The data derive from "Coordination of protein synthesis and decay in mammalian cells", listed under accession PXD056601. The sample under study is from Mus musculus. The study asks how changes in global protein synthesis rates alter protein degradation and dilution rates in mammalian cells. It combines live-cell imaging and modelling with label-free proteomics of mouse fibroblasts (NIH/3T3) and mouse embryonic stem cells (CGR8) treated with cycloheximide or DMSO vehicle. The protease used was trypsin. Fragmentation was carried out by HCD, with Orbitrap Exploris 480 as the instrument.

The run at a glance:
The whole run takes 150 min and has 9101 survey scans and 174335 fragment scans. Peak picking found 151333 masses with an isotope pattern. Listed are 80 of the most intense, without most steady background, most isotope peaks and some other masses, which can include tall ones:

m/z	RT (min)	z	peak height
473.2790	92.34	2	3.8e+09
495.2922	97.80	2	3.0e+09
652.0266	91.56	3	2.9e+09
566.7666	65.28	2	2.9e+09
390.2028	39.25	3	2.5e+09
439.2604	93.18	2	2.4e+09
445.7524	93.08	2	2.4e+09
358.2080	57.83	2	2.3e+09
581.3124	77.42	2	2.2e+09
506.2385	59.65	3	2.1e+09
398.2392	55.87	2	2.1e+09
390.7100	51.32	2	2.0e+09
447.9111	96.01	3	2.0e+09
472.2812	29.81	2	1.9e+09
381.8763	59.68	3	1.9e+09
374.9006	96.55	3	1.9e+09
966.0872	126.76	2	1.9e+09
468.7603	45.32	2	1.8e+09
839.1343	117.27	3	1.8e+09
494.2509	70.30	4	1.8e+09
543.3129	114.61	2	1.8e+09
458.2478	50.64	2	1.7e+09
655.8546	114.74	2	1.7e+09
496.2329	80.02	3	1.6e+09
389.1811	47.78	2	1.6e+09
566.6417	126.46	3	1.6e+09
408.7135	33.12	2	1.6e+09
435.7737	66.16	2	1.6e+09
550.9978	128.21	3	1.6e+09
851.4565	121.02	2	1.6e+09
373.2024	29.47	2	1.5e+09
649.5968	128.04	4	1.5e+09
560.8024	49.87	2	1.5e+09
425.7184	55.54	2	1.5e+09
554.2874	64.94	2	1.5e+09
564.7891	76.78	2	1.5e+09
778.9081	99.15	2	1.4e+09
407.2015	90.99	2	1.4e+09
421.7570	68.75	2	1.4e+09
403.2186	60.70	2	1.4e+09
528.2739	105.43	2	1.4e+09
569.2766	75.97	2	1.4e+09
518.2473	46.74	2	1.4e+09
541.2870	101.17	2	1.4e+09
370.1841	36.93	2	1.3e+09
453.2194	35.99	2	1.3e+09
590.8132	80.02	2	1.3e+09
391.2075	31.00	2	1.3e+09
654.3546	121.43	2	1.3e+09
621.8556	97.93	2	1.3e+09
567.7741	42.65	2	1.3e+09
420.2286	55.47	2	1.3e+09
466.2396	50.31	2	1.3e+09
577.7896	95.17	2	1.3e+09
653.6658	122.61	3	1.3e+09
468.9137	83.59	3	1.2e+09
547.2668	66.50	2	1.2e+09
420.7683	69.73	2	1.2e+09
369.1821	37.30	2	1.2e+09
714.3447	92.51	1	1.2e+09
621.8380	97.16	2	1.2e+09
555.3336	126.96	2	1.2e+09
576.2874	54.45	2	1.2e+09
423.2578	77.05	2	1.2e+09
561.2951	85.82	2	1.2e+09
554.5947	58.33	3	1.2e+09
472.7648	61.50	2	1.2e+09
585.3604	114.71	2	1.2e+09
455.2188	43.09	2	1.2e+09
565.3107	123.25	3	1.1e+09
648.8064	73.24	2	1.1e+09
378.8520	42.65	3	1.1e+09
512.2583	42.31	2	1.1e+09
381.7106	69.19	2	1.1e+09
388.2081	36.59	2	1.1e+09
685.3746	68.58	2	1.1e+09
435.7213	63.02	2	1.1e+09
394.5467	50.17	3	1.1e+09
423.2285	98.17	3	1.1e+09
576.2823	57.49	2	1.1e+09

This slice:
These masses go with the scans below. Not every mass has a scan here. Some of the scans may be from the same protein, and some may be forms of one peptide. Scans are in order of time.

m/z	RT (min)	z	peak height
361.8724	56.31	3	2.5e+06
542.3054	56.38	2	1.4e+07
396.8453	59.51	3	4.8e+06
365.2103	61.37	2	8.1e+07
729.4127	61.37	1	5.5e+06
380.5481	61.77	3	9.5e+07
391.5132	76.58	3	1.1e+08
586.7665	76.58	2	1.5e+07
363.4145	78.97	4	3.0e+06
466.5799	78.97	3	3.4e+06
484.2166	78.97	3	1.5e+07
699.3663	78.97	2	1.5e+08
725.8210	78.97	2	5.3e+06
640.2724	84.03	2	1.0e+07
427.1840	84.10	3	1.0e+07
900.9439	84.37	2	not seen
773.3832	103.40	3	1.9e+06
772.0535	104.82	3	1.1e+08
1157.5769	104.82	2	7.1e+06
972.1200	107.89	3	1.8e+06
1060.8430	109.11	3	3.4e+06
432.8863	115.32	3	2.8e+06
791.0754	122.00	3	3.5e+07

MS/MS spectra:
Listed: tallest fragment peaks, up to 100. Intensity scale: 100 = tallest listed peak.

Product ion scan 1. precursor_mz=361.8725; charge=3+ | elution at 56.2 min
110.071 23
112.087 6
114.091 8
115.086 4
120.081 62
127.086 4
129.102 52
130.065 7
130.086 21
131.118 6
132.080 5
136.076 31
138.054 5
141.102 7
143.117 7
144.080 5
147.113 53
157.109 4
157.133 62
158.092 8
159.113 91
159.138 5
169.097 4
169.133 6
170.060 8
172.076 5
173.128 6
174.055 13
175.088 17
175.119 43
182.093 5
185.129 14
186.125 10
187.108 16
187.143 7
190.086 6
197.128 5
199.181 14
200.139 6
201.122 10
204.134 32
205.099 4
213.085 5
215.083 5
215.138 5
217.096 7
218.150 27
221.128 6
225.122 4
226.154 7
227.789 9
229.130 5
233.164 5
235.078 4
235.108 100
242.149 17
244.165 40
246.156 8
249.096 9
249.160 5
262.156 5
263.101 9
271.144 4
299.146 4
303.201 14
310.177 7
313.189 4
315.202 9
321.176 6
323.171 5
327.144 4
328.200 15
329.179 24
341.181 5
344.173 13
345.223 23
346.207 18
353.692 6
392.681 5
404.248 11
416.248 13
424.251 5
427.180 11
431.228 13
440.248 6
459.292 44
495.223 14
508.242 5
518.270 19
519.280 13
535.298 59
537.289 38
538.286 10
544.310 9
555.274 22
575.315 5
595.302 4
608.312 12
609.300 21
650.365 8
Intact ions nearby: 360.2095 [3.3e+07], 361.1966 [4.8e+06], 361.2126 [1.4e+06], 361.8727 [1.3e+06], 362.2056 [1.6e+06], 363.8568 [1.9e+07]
Proposed peptide: KPDVDITAPK
Estimated confidence: 0.90
Explained peaks: {"147.113": "y1", "129.102": "y1-18", "244.165": "y2", "555.274": "b5", "130.086": "y1-17", "416.248": "y4", "315.202": "y3", "226.154": "b2", "440.248": "b4", "323.171": "b3-18", "341.181": "b3", "313.189": "a3"}

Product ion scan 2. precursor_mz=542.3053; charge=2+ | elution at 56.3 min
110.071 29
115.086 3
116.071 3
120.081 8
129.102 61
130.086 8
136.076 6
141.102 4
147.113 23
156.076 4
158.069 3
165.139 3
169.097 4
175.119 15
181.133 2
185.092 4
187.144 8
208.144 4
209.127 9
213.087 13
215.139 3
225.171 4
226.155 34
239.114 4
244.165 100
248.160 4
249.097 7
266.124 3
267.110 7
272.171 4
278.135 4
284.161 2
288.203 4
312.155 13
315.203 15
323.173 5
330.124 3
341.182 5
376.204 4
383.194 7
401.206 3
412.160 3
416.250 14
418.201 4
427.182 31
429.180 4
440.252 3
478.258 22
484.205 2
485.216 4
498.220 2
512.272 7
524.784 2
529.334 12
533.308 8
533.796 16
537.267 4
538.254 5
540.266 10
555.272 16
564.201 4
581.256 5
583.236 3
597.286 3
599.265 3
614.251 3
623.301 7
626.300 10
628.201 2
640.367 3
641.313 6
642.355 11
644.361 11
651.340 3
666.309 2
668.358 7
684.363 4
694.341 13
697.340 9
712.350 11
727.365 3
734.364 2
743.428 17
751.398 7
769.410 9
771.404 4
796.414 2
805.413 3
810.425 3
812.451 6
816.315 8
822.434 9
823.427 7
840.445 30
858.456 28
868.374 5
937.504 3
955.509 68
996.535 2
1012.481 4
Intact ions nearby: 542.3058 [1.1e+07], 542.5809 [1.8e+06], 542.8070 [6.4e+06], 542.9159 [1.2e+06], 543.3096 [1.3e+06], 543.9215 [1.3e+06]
The same neutral mass as scan 1, at another charge and at about the same time. Shared peaks include that scan's b2, b3, b4, b5, y1, y2, y3 and y4.
Proposed peptide: KPDVDITAPK
Estimated confidence: 0.99
Explained peaks: {"244.165": "y2", "955.509": "y9", "129.102": "y1-18", "226.155": "b2", "427.182": "internal PDVD", "840.445": "b8", "858.456": "y8", "147.113": "y1", "478.258": "y9^2+", "743.428": "y7", "533.796": "precursor-17^2+", "555.272": "b5", "315.203": "y3", "416.250": "y4", "213.087": "internal PD", "312.155": "internal PDV", "529.334": "y5", "644.361": "y6", "540.266": "internal PDVDI", "822.434": "b8-18", "209.127": "b2-17", "769.410": "b7", "187.144": "internal IT-28", "130.086": "y1-17", "668.358": "b6", "751.398": "b7-18", "823.427": "b8-17", "641.313": "internal PDVDIT", "812.451": "a8", "323.173": "b3-18", "538.254": "b5-17", "341.182": "b3", "185.092": "internal PD-28", "376.204": "b7-18^2+", "208.144": "b2-18", "169.097": "internal AP", "141.102": "internal AP-28", "537.267": "b5-18", "440.252": "b4", "401.206": "internal DITA", "937.504": "b9", "651.340": "b6-17", "215.139": "internal IT", "640.367": "a6"}
Probably mixed in: HEAFESDLAAHQDR/3 at m/z 542.58, with y1 175.119, b2 267.110, y3 418.201, b4 485.216, y5 626.300, y6 697.340, y7 810.425, b7 816.315, y9 1012.481

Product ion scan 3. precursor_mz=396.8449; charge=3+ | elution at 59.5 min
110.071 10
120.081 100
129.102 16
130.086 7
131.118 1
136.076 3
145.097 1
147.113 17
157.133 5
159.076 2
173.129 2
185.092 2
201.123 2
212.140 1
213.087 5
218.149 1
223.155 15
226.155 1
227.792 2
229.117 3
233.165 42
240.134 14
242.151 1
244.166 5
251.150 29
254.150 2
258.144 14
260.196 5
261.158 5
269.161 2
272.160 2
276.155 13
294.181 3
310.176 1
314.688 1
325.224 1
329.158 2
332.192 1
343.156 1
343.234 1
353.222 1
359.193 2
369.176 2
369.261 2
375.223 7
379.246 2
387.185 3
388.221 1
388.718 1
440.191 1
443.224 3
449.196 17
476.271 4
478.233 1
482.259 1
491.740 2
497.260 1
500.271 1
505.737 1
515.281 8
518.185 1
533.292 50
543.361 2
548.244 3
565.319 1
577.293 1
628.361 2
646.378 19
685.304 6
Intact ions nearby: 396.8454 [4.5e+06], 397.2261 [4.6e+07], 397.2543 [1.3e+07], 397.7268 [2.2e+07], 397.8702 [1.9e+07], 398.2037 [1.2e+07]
Proposed peptide: MPDMHVSM[Oxidation]PK
Estimated confidence: 0.85
Explained peaks: {"147.113": "y1", "129.102": "y1-18", "110.071": "imm H", "130.086": "y1-17", "244.166": "y2", "226.155": "y2-18", "577.293": "y5", "478.233": "y4"}
Probably mixed in: FLGTVEK/2 at m/z 397.23, with b2 261.158, y2 276.155, y3 375.223, y4 476.271, y5 533.292, y6 646.378

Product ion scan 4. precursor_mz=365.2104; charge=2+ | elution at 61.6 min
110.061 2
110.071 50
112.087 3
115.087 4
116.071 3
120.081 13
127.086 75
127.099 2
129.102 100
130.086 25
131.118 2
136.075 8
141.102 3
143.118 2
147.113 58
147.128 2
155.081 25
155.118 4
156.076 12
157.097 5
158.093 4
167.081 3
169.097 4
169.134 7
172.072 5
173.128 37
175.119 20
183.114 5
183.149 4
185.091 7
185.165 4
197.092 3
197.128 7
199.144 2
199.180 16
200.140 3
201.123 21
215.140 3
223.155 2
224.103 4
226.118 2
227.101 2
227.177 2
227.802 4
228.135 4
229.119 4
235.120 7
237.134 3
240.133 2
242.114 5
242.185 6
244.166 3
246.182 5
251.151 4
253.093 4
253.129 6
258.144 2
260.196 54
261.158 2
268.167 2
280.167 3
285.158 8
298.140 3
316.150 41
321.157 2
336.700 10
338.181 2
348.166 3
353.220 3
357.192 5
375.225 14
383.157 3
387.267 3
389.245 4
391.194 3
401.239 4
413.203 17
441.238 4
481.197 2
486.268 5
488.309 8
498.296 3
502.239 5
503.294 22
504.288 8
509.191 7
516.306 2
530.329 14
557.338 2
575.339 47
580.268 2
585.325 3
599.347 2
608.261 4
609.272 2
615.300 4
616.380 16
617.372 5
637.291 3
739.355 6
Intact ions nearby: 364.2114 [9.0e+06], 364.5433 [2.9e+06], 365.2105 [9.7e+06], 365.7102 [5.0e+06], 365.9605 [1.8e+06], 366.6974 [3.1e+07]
Proposed peptide: GPSLDIK
Estimated confidence: 0.98
Explained peaks: {"129.102": "y1-18", "127.086": "a2", "147.113": "y1", "260.196": "y2", "575.339": "y5", "316.150": "internal SLD", "130.086": "y1-17", "155.081": "b2", "413.203": "internal PSLD", "375.225": "y3", "336.700": "y6^2+", "488.309": "y4", "242.185": "y2-18", "242.114": "b3", "224.103": "b3-18", "298.140": "internal SLD-18"}

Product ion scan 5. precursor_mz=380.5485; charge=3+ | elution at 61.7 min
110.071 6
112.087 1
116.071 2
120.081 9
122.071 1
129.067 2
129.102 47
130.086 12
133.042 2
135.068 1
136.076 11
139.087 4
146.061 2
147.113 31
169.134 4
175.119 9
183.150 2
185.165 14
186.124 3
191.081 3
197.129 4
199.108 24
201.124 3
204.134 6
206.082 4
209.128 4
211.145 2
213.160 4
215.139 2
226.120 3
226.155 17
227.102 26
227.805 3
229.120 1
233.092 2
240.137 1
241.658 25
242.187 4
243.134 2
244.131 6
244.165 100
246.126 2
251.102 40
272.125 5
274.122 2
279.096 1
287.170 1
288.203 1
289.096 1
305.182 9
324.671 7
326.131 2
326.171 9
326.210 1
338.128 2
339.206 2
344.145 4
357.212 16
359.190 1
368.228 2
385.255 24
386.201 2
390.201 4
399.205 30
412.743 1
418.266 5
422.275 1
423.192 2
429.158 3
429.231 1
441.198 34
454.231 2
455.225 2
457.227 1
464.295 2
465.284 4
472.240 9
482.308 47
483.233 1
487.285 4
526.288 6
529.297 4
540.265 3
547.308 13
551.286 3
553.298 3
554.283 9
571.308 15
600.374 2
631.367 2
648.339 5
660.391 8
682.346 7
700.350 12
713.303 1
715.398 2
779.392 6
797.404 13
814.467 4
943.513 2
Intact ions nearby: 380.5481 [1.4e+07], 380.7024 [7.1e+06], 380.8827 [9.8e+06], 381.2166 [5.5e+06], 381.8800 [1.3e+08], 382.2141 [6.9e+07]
Proposed peptide: VPEVDIKDPK
Estimated confidence: 0.99
Explained peaks: {"244.165": "y2", "129.102": "y1-18", "441.198": "internal PEVD", "147.113": "y1", "226.155": "y2-18", "357.212": "internal DIK", "130.086": "y1-17", "326.171": "b3", "472.240": "internal DIKD", "554.283": "internal PEVDI", "169.134": "a2", "814.467": "y7", "197.129": "b2", "487.285": "y4", "344.145": "internal EVD", "540.265": "b5", "715.398": "y6", "943.513": "y8", "600.374": "y5", "359.190": "y3", "457.227": "internal EVDI"}

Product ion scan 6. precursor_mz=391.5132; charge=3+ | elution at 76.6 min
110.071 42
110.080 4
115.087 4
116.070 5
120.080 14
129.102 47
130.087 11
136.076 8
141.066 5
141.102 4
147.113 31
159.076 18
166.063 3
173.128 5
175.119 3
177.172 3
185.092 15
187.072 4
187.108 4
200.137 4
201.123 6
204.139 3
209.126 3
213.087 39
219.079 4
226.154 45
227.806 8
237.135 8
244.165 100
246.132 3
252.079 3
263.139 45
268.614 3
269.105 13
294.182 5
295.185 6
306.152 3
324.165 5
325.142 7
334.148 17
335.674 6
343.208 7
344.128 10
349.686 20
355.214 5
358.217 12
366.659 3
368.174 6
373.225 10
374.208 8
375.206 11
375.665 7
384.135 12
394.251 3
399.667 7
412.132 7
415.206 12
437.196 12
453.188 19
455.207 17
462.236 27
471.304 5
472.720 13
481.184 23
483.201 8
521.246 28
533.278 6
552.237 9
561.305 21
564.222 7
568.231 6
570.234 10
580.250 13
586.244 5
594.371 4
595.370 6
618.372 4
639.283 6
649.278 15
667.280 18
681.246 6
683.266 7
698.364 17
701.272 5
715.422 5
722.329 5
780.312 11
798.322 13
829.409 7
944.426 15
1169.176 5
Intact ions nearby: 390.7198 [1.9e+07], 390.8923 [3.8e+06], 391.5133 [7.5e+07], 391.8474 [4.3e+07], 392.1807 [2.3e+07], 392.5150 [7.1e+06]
Relative to scan 3, this peptide measures about 16.00 Da lighter. Shared peaks include scan 3's y1 and y2. Moved by the same mass: that scan's y4 to 462.236, y5 to 561.305.
Proposed peptide: MPDMHVSMPK
Estimated confidence: 0.99
Explained peaks: {"244.165": "y2", "129.102": "y1-18", "226.154": "y2-18", "110.071": "imm H", "147.113": "y1", "521.246": "y9^2+", "462.236": "y4", "481.184": "internal PDMH", "561.305": "y5", "349.686": "y6^2+", "698.364": "y6", "455.207": "internal MHVS", "944.426": "y8", "580.250": "internal PDMHV", "798.322": "b7", "472.720": "y8^2+", "415.206": "y7^2+", "384.135": "internal DMH", "130.087": "y1-17", "780.312": "b7-18", "375.206": "y3", "344.128": "b3", "483.201": "internal DMHV", "399.667": "b7^2+", "829.409": "y7", "368.174": "internal MHV", "324.165": "internal HVS"}

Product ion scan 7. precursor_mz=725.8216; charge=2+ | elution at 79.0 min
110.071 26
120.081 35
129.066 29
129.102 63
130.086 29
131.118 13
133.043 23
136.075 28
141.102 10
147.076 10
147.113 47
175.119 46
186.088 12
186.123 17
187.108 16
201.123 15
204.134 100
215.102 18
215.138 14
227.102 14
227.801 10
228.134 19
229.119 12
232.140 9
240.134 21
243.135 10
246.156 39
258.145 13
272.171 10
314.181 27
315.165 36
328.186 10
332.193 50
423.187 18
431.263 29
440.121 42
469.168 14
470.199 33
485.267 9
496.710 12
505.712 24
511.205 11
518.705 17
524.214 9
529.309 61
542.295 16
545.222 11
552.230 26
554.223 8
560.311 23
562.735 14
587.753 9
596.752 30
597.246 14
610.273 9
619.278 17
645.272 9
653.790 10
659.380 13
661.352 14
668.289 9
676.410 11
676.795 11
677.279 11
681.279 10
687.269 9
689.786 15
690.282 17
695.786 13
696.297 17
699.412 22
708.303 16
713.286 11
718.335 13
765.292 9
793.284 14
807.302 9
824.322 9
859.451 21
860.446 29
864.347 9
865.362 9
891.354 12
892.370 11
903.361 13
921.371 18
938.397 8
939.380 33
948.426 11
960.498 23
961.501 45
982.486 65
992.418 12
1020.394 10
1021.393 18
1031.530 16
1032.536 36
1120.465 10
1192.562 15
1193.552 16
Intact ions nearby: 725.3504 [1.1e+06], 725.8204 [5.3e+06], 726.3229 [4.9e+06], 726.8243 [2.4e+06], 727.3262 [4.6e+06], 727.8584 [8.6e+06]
Proposed peptide: VDINAPEVEVQGK and an iron(III) ion in place of three protons (+52.911 Da), position not fixed by the fragments
Estimated confidence: 0.90
Explained peaks: {"204.134": "y2", "129.102": "y1-18", "332.193": "y3", "147.113": "y1", "315.165": "y3-17", "431.263": "y4", "130.086": "y1-17", "314.181": "y3-18", "560.311": "y5", "215.102": "b2", "921.371": "y8-17", "186.123": "y2-18", "542.295": "y5-18", "187.108": "a2", "659.380": "y6", "891.354": "b8", "1020.394": "b9", "328.186": "b3", "610.273": "y11-17^2+", "938.397": "y8"}

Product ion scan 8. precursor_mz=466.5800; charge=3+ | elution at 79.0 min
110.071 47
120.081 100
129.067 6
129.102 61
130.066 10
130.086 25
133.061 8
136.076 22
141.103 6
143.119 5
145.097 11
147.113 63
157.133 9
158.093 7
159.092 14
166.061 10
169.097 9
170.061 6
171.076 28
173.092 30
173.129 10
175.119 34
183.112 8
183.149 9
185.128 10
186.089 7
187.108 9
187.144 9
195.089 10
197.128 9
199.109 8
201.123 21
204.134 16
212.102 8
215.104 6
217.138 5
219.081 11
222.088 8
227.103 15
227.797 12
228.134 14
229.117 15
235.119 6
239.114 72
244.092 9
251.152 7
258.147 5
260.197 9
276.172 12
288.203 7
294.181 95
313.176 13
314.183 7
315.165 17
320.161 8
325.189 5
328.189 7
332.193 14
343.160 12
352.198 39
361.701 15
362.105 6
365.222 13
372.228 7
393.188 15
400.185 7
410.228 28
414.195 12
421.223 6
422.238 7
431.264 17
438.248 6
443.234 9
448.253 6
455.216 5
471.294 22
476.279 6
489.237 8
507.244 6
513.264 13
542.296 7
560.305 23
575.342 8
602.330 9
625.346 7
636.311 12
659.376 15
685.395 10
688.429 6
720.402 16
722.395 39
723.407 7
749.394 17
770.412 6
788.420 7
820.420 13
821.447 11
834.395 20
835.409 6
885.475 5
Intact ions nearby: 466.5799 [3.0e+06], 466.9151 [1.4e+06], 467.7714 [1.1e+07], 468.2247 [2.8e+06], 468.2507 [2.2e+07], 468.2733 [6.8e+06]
Compared with scan 7, the neutral mass is about 52.91 Da lighter. Shared peaks include scan 7's b2, b3, y1, y2, y3, y4, y5 and y6. Shifted by that mass: that scan's y8 to 885.475.
Proposed peptide: VDINAPEVEVQGK
Estimated confidence: 0.99
Explained peaks: {"147.113": "y1", "129.102": "y1-18", "130.086": "y1-17", "560.305": "y5", "431.264": "y4", "315.165": "y3-17", "204.134": "y2", "659.376": "y6", "332.193": "y3", "513.264": "b5", "820.420": "b8-18", "443.234": "y8^2+", "187.108": "a2", "314.183": "y3-18", "788.420": "y7", "542.296": "y5-18", "328.189": "b3", "215.104": "b2", "770.412": "y7-18", "885.475": "y8"}

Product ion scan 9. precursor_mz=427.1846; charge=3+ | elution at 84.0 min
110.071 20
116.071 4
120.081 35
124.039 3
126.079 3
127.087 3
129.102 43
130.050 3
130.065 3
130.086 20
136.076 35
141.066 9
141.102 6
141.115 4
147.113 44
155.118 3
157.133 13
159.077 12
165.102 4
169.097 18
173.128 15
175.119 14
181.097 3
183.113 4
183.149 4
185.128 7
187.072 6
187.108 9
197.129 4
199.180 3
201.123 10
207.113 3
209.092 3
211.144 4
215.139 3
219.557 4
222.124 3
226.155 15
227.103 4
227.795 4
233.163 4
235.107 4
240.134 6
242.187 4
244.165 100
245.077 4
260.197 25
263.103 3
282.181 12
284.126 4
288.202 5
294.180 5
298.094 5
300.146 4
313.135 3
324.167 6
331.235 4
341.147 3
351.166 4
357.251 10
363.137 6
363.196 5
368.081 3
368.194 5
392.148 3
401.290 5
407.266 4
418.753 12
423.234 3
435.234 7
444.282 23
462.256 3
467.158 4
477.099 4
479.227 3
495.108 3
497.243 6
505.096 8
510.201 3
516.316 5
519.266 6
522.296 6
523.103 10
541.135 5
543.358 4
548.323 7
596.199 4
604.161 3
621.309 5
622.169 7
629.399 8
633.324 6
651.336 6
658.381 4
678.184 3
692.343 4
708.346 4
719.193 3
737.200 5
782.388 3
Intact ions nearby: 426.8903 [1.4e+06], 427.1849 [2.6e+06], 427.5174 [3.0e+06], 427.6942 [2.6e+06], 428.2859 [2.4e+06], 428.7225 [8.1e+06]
Proposed peptide: GEGPEVDVSLPK + an iron(III) ion in place of three protons (+52.911 Da) (site open)
Estimated confidence: 0.90
Explained peaks: {"244.165": "y2", "147.113": "y1", "129.102": "y1-18", "444.282": "y4", "130.086": "y1-17", "226.155": "y2-18", "159.077": "a2", "523.103": "b5", "357.251": "y3", "505.096": "b5-18", "622.169": "b6", "187.072": "b2", "737.200": "b7", "543.358": "y5", "658.381": "y6", "284.126": "internal EGP", "495.108": "a5", "719.193": "b7-18", "604.161": "b6-18", "341.147": "b4"}

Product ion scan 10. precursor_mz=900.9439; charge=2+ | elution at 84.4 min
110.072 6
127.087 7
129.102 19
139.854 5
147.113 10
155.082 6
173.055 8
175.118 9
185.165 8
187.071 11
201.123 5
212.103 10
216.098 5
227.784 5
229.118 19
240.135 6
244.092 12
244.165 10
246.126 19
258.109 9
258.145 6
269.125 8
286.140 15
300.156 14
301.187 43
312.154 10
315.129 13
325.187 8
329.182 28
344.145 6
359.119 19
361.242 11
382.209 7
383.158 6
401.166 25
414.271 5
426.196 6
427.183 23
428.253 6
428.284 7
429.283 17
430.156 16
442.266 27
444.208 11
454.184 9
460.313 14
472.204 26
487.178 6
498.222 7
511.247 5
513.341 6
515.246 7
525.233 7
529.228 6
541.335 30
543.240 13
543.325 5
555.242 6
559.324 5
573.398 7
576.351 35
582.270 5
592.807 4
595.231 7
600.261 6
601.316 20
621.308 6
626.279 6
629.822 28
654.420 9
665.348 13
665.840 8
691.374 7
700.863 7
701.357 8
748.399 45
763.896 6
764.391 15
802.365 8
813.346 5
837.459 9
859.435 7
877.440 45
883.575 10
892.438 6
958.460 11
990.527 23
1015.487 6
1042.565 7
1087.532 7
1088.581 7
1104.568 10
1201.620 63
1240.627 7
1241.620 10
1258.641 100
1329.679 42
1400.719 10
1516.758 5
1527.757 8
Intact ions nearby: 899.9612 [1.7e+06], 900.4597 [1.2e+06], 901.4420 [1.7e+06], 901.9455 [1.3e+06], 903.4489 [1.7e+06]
Proposed peptide: GDLDAAGPNLEGDFKGPK
Estimated confidence: 0.99
Explained peaks: {"1258.641": "y12", "1201.620": "y11", "748.399": "y7", "877.440": "y8", "301.187": "y3", "1329.679": "y13", "576.351": "y5", "629.822": "y12^2+", "472.204": "b5", "401.166": "b4", "990.527": "y9", "601.316": "y11^2+", "229.118": "internal DL", "129.102": "y1-18", "429.283": "y4", "286.140": "b3", "300.156": "internal LDA", "315.129": "internal DAAG", "665.348": "y13^2+", "543.240": "b6", "444.208": "a5", "187.071": "internal DA", "1400.719": "y14", "1104.568": "y10", "1241.620": "y12-17", "212.103": "internal PN", "147.113": "y1", "244.165": "y2", "258.109": "internal DAA", "269.125": "internal GPN", "325.187": "internal PNL", "173.055": "b2", "859.435": "y8-18", "127.087": "internal GP-28", "382.209": "internal GPNL", "1240.627": "y12-18", "691.374": "y6", "515.246": "a6", "700.863": "y14^2+", "1087.532": "y10-17", "525.233": "b6-18", "383.158": "b4-18", "258.145": "a3", "344.145": "internal DLD", "600.261": "b7", "626.279": "internal PNLEGD", "155.082": "internal GP", "621.308": "y12-17^2+", "559.324": "y5-17", "201.123": "internal DL-28", "511.247": "internal PNLEG", "592.807": "y11-17^2+"}

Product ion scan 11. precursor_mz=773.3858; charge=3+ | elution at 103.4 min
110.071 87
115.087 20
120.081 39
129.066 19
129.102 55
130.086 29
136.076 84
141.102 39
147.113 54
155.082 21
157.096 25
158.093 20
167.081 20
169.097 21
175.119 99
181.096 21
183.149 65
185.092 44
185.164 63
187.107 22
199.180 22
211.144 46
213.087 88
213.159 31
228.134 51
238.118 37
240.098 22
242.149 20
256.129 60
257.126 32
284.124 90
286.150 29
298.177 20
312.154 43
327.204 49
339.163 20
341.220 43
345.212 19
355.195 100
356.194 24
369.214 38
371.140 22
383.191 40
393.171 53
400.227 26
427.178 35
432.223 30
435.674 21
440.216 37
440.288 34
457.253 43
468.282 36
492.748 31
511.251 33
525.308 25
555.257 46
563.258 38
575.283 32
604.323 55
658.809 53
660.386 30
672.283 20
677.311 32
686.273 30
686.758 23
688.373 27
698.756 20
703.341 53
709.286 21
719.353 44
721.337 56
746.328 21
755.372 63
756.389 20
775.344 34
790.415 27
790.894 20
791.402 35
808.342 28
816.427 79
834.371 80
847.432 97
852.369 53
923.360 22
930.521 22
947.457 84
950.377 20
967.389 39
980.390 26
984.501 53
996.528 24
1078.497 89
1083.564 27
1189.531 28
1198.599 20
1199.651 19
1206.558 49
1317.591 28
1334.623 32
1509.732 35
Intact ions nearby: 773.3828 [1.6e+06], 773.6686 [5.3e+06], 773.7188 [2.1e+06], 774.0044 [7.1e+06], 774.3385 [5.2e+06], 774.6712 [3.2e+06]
Proposed peptide: APDVQLNAPDVDVHGPEW[Trp->Kynurenin]NLK
Estimated confidence: 0.85
Explained peaks: {"355.195": "a4", "847.432": "y7", "284.124": "b3", "110.071": "imm H", "755.372": "y13^2+", "256.129": "a3", "129.102": "y1-18", "147.113": "y1", "984.501": "y8", "312.154": "internal PDV", "341.220": "internal VQL", "383.191": "b4", "141.102": "a2", "440.216": "internal PDVQ", "791.402": "b8-18", "1509.732": "y13", "511.251": "b5", "492.748": "y8^2+", "130.086": "y1-17", "1083.564": "y9", "790.415": "y6", "356.194": "internal QLN", "169.097": "b2", "790.894": "y14^2+", "1198.599": "y10"}

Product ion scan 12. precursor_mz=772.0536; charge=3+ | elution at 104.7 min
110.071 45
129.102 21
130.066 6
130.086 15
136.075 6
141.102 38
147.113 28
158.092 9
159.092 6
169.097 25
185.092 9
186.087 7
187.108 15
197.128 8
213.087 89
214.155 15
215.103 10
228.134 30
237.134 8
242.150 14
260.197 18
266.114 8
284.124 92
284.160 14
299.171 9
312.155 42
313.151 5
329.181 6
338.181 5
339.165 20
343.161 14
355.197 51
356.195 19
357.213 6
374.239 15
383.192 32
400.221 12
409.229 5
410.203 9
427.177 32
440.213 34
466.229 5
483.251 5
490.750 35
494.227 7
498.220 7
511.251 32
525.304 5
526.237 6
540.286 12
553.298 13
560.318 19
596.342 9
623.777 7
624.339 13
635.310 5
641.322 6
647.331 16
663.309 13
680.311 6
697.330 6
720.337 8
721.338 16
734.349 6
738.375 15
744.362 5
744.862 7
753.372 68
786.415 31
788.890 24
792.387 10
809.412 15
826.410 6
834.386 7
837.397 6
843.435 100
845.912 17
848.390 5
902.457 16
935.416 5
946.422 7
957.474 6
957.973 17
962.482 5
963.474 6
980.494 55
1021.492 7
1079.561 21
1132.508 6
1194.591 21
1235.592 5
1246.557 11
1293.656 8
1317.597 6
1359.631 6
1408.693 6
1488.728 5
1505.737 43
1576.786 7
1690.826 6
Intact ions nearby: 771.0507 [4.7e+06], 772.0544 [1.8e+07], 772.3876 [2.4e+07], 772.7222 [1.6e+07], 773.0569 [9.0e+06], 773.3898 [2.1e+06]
Relative to scan 11, the neutral mass is about 4.00 Da lighter. Recurring here: that scan's b2, b3, b4, b5 and y1. Shifted by that mass, divided by the ion's charge: scan 11's y6 to 786.415, y7 to 843.435, y8 to 980.494, y8^2+ to 490.750, y9 to 1079.561.
Proposed peptide: APDVQLNAPDVDVHGPEWNLK
Estimated confidence: 0.99
Explained peaks: {"843.435": "y7", "284.124": "b3", "213.087": "internal PD", "753.372": "y13^2+", "980.494": "y8", "355.197": "a4", "110.071": "imm H", "1505.737": "y13", "312.155": "internal PDV", "141.102": "a2", "490.750": "y8^2+", "440.213": "internal PDVQ", "383.192": "b4", "511.251": "b5", "786.415": "y6", "228.134": "internal VQ", "147.113": "y1", "169.097": "b2", "788.890": "y14^2+", "1194.591": "y10", "1079.561": "y9", "129.102": "y1-18", "560.318": "y4", "356.195": "internal QLN", "260.197": "y2", "957.973": "y17-17^2+", "845.912": "y15^2+", "647.331": "y11^2+", "902.457": "y16^2+", "374.239": "y3", "809.412": "b8", "187.108": "internal DV-28", "738.375": "b7", "214.155": "internal QL-28", "130.086": "y1-17", "343.161": "internal DVQ", "242.150": "internal QL", "663.309": "internal PDVDVH", "553.298": "internal PDVQL", "624.339": "b6", "540.286": "y9^2+", "215.103": "internal DV", "792.387": "b8-17", "185.092": "internal PD-28", "158.092": "internal NA-28", "596.342": "a6", "299.171": "internal LNA", "1293.656": "y11", "237.134": "internal VH", "266.114": "b3-18", "186.087": "internal NA", "1576.786": "y14", "744.862": "y13-17^2+", "494.227": "b5-17", "1021.492": "b10", "1408.693": "y12", "963.474": "y8-17", "826.410": "y7-17", "159.092": "imm W", "957.474": "y17-18^2+", "837.397": "y15-17^2+", "357.213": "y3-17", "1690.826": "y15", "1235.592": "b12", "962.482": "y8-18", "744.362": "y13-18^2+"}

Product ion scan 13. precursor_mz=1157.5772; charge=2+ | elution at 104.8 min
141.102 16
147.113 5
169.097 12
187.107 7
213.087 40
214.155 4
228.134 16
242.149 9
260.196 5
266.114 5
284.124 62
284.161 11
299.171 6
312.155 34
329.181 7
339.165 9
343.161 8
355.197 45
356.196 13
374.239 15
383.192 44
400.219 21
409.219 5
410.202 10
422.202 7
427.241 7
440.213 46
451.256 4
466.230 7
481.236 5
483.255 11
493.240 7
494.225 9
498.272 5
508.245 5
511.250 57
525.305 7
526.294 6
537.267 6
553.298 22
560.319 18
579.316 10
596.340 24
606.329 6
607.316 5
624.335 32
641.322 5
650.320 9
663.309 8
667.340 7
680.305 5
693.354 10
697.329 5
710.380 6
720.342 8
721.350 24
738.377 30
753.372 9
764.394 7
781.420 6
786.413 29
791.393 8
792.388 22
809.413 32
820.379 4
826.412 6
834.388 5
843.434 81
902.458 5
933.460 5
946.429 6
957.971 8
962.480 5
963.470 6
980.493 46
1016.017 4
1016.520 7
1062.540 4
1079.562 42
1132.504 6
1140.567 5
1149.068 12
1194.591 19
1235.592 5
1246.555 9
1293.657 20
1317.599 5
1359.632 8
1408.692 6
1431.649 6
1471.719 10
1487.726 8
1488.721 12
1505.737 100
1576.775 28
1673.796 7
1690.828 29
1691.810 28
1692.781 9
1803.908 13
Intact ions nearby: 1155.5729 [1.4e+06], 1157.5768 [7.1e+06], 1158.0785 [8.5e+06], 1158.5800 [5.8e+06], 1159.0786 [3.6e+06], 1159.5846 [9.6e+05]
The same neutral mass as scan 12, in a different charge state and at about the same time. Recurring here: scan 12's y10, y11, y12, y13, y13^2+, y14, y15 and y16^2+.
Proposed peptide: APDVQLNAPDVDVHGPEWNLK
Estimated confidence: 0.99
Explained peaks: {"1505.737": "y13", "843.434": "y7", "284.124": "b3", "511.250": "b5", "980.493": "y8", "440.213": "internal PDVQ", "355.197": "a4", "383.192": "b4", "1079.562": "y9", "213.087": "internal PD", "312.155": "internal PDV", "809.413": "b8", "624.335": "b6", "738.377": "b7", "1690.828": "y15", "786.413": "y6", "1576.775": "y14", "721.350": "b7-17", "596.340": "a6", "553.298": "internal PDVQL", "792.388": "b8-17", "1293.657": "y11", "1194.591": "y10", "560.319": "y4", "141.102": "a2", "228.134": "internal VQ", "374.239": "y3", "1803.908": "y16", "1488.721": "y13-17", "1149.068": "precursor-17^2+", "169.097": "b2", "483.255": "a5", "1471.719": "b14", "753.372": "y13^2+", "494.225": "b5-17", "242.149": "internal QL", "663.309": "internal PDVDVH", "1487.726": "y13-18", "957.971": "y17-17^2+", "343.161": "internal DVQ", "1016.520": "y18^2+ isotope", "1673.796": "y15-17", "667.340": "internal PDVQLN", "493.240": "b5-18", "826.412": "y7-17", "710.380": "a7", "781.420": "a8", "606.329": "b6-18", "1408.692": "y12", "963.470": "y8-17", "299.171": "internal LNA", "260.196": "y2", "266.114": "b3-18", "962.480": "y8-18", "902.458": "y16^2+", "1235.592": "b12", "147.113": "y1", "214.155": "internal QL-28", "1016.017": "y18^2+", "1062.540": "y9-17"}

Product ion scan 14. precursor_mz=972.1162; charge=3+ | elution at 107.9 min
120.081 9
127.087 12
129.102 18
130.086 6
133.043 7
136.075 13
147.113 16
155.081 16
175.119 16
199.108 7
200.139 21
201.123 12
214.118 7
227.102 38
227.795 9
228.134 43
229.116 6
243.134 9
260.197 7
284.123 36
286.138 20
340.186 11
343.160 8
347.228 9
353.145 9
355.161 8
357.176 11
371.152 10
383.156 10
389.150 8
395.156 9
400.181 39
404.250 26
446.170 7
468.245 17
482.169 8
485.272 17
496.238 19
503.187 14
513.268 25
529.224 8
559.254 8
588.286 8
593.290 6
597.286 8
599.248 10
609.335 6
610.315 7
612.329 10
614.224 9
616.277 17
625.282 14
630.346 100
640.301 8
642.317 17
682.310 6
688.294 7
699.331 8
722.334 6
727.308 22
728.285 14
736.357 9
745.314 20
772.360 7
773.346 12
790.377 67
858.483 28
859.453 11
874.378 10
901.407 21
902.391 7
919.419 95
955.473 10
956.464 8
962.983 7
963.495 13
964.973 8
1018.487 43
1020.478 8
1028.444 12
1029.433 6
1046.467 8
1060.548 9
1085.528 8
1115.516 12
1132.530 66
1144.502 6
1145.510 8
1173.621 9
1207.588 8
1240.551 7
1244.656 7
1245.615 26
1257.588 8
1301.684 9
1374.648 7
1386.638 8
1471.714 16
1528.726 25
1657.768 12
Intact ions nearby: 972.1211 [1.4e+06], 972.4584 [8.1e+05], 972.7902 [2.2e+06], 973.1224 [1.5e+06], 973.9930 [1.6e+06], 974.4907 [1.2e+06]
Proposed peptide: GDINIEGPSM[Oxidation]NIEGPELNVEC[Carbamidomethyl]PEGSLK
Estimated confidence: 0.99
Explained peaks: {"630.346": "y6", "919.419": "y8", "790.377": "y7", "1132.530": "y10", "228.134": "internal IN", "1018.487": "y9", "400.181": "b4", "227.102": "internal PE", "284.123": "internal EGP", "404.250": "y4", "1245.615": "y11", "1528.726": "y14", "513.268": "b5", "200.139": "internal IN-28", "901.407": "y8-18", "286.138": "b3", "496.238": "b5-17", "129.102": "y1-18", "642.317": "b6", "485.272": "a5", "147.113": "y1", "1471.714": "y13", "155.081": "internal GP", "625.282": "b6-17", "201.123": "internal SL", "773.346": "y7-17", "1657.768": "y15", "127.087": "internal GP-28", "1115.516": "y10-17", "357.176": "internal NIE", "340.186": "internal PEL", "612.329": "y6-18", "383.156": "b4-17", "736.357": "y13^2+", "243.134": "internal IE", "347.228": "y3", "559.254": "internal PSM[Oxidation]NI", "1386.638": "b13", "699.331": "b7", "1145.510": "b11 isotope", "343.160": "internal DIN", "389.150": "internal VEC[Carbamidomethyl]", "1257.588": "b12", "446.170": "internal PSM[Oxidation]N", "260.197": "y2", "1374.648": "y12", "1240.551": "b12-17", "688.294": "internal PSM[Oxidation]NIE", "772.360": "y7-18", "199.108": "internal PE-28", "214.118": "internal NV", "133.043": "imm C(cam)", "902.391": "y8-17", "1144.502": "b11", "682.310": "b7-17", "130.086": "y1-17", "229.116": "internal DI"}

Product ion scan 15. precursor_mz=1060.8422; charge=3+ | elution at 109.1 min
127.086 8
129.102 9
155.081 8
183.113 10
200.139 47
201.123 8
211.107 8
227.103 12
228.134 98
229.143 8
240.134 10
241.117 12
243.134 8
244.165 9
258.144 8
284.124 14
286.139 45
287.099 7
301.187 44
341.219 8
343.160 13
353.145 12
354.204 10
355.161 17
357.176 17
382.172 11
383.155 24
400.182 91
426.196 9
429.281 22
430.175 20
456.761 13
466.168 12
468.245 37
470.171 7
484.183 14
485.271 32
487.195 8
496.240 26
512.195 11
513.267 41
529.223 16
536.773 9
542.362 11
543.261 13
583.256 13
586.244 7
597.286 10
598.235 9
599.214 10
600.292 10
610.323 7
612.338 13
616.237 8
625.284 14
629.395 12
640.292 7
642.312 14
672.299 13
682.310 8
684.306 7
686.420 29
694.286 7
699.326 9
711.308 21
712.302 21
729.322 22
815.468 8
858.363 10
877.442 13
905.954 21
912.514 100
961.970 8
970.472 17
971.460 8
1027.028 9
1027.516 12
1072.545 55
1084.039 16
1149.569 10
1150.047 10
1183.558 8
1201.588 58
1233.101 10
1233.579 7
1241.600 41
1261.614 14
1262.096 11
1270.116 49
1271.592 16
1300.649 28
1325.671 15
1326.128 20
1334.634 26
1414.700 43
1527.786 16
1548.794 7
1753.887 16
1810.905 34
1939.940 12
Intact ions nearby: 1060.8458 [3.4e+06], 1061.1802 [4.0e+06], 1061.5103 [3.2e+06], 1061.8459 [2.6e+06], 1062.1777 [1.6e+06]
Relative to scan 14, the neutral mass is about 266.18 Da heavier. The peaks in common include that scan's b3, b4, b5, b6 and b7.
Proposed peptide: GDINIEGPSMNIEGPELNVEC[Carbamidomethyl]PEGSLKGPK
Estimated confidence: 0.99
Explained peaks: {"912.514": "y9", "228.134": "internal IN", "400.182": "b4", "1201.588": "y11", "1072.545": "y10", "1270.116": "y24^2+", "200.139": "internal IN-28", "286.139": "b3", "301.187": "y3", "1414.700": "y13", "513.267": "b5", "1810.905": "y17", "485.271": "a5", "686.420": "y7", "1300.649": "y12", "496.240": "b5-17", "1334.634": "y25^2+", "383.155": "b4-17", "429.281": "y4", "905.954": "y17^2+", "430.175": "internal PSMN", "1326.128": "y25-17^2+", "970.472": "y18^2+", "357.176": "internal NIE", "1753.887": "y16", "1084.039": "y20^2+", "1527.786": "y14", "625.284": "b6-17", "642.312": "b6", "1261.614": "y24-17^2+", "284.124": "internal EGP", "456.761": "y9^2+", "612.338": "internal PEGSLK", "343.160": "internal DIN", "672.299": "internal PSMNIE", "877.442": "y16^2+", "543.261": "internal PSMNI", "227.103": "internal PE", "1939.940": "y18", "629.395": "y6", "542.362": "y5", "382.172": "b4-18", "1233.101": "y23-17^2+", "1149.569": "y21^2+", "183.113": "internal SL-18", "536.773": "y10^2+", "244.165": "y2", "699.326": "b7", "129.102": "y1-18", "1027.028": "y19^2+", "258.144": "a3", "682.310": "b7-17", "815.468": "y8", "961.970": "y18-17^2+", "243.134": "internal IE", "341.219": "internal INI", "201.123": "internal SL", "155.081": "internal GP", "127.086": "internal GP-28"}

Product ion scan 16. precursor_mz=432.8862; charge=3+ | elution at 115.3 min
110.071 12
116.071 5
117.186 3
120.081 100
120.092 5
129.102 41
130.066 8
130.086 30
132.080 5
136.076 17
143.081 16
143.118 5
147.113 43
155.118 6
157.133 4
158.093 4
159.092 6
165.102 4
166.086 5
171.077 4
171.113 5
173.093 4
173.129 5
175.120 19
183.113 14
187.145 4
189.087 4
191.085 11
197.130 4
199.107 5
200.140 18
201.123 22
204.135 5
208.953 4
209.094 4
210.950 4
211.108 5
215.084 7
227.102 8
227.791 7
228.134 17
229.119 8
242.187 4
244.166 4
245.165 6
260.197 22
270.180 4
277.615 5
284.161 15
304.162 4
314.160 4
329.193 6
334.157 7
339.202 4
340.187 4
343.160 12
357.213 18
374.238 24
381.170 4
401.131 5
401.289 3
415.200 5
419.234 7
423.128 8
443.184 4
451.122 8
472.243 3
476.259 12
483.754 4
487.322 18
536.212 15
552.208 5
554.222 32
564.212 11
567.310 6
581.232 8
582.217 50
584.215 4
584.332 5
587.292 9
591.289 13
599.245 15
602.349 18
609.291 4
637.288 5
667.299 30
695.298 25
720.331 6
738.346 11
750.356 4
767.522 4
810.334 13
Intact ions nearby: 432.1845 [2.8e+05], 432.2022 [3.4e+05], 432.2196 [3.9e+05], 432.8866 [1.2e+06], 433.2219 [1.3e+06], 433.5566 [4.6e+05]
Proposed peptide: ISMPEIDLNLK plus an aluminium ion in place of three protons (+23.958 Da), site not determined
Estimated confidence: 0.90
Explained peaks: {"582.217": "b5", "147.113": "y1", "129.102": "y1-18", "554.222": "a5", "130.086": "y1-17", "695.298": "b6", "374.238": "y3", "260.197": "y2", "201.123": "b2", "487.322": "y4", "602.349": "y5", "357.213": "y3-17", "183.113": "b2-18", "810.334": "b7", "343.160": "internal DLN", "564.212": "b5-18", "173.129": "a2", "584.332": "y5-18", "244.166": "y4^2+", "242.187": "y2-18"}

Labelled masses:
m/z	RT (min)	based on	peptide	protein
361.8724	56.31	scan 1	KPDVDITAPK	Ahnak
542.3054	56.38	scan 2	KPDVDITAPK	Ahnak
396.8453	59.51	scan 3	MPDMHVSM[Oxidation]PK	Ahnak
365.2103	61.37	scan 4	GPSLDIK	Ahnak
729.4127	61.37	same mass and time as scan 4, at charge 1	GPSLDIK	Ahnak
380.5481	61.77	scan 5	VPEVDIKDPK	Ahnak
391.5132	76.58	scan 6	MPDMHVSMPK	Ahnak
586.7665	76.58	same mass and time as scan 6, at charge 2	MPDMHVSMPK	Ahnak
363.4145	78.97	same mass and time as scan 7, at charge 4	VDINAPEVEVQGK + an iron(III) ion in place of three protons (+52.911 Da) (site open)	Ahnak
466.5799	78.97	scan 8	VDINAPEVEVQGK	Ahnak
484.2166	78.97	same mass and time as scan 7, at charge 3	VDINAPEVEVQGK + an iron(III) ion in place of three protons (+52.911 Da) (site open)	Ahnak
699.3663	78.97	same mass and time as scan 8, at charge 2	VDINAPEVEVQGK	Ahnak
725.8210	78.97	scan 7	VDINAPEVEVQGK and an iron(III) ion in place of three protons (+52.911 Da), position not fixed by the fragments	Ahnak
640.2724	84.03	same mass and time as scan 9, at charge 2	GEGPEVDVSLPK plus an iron(III) ion in place of three protons (+52.911 Da), site not determined	Ahnak
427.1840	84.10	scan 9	GEGPEVDVSLPK with an iron(III) ion in place of three protons (+52.911 Da) (unlocalised)	Ahnak
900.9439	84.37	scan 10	GDLDAAGPNLEGDFKGPK	Ahnak
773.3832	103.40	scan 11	APDVQLNAPDVDVHGPEW[Trp->Kynurenin]NLK	Ahnak
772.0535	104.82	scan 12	APDVQLNAPDVDVHGPEWNLK	Ahnak
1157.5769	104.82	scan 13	APDVQLNAPDVDVHGPEWNLK	Ahnak
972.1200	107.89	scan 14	GDINIEGPSM[Oxidation]NIEGPELNVEC[Carbamidomethyl]PEGSLK	Ahnak
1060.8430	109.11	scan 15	GDINIEGPSMNIEGPELNVEC[Carbamidomethyl]PEGSLKGPK	Ahnak
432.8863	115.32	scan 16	ISMPEIDLNLK + an aluminium ion in place of three protons (+23.958 Da) (site open)	Ahnak
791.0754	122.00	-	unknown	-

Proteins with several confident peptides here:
- Scans 1, 2, 3, 4, 5, 6, 7, 8, 9, 10, 11, 12, 13, 14, 15 and 16: 11 peptides of AHNAK nucleoprotein (Ahnak, E9Q616). These scans cover residues 2978-2984, 3011-3031, 3103-3125, 3159-3176, 3181-3201, 3229-3258, 3345-3356 and 3558-3567 of its 5656 residues.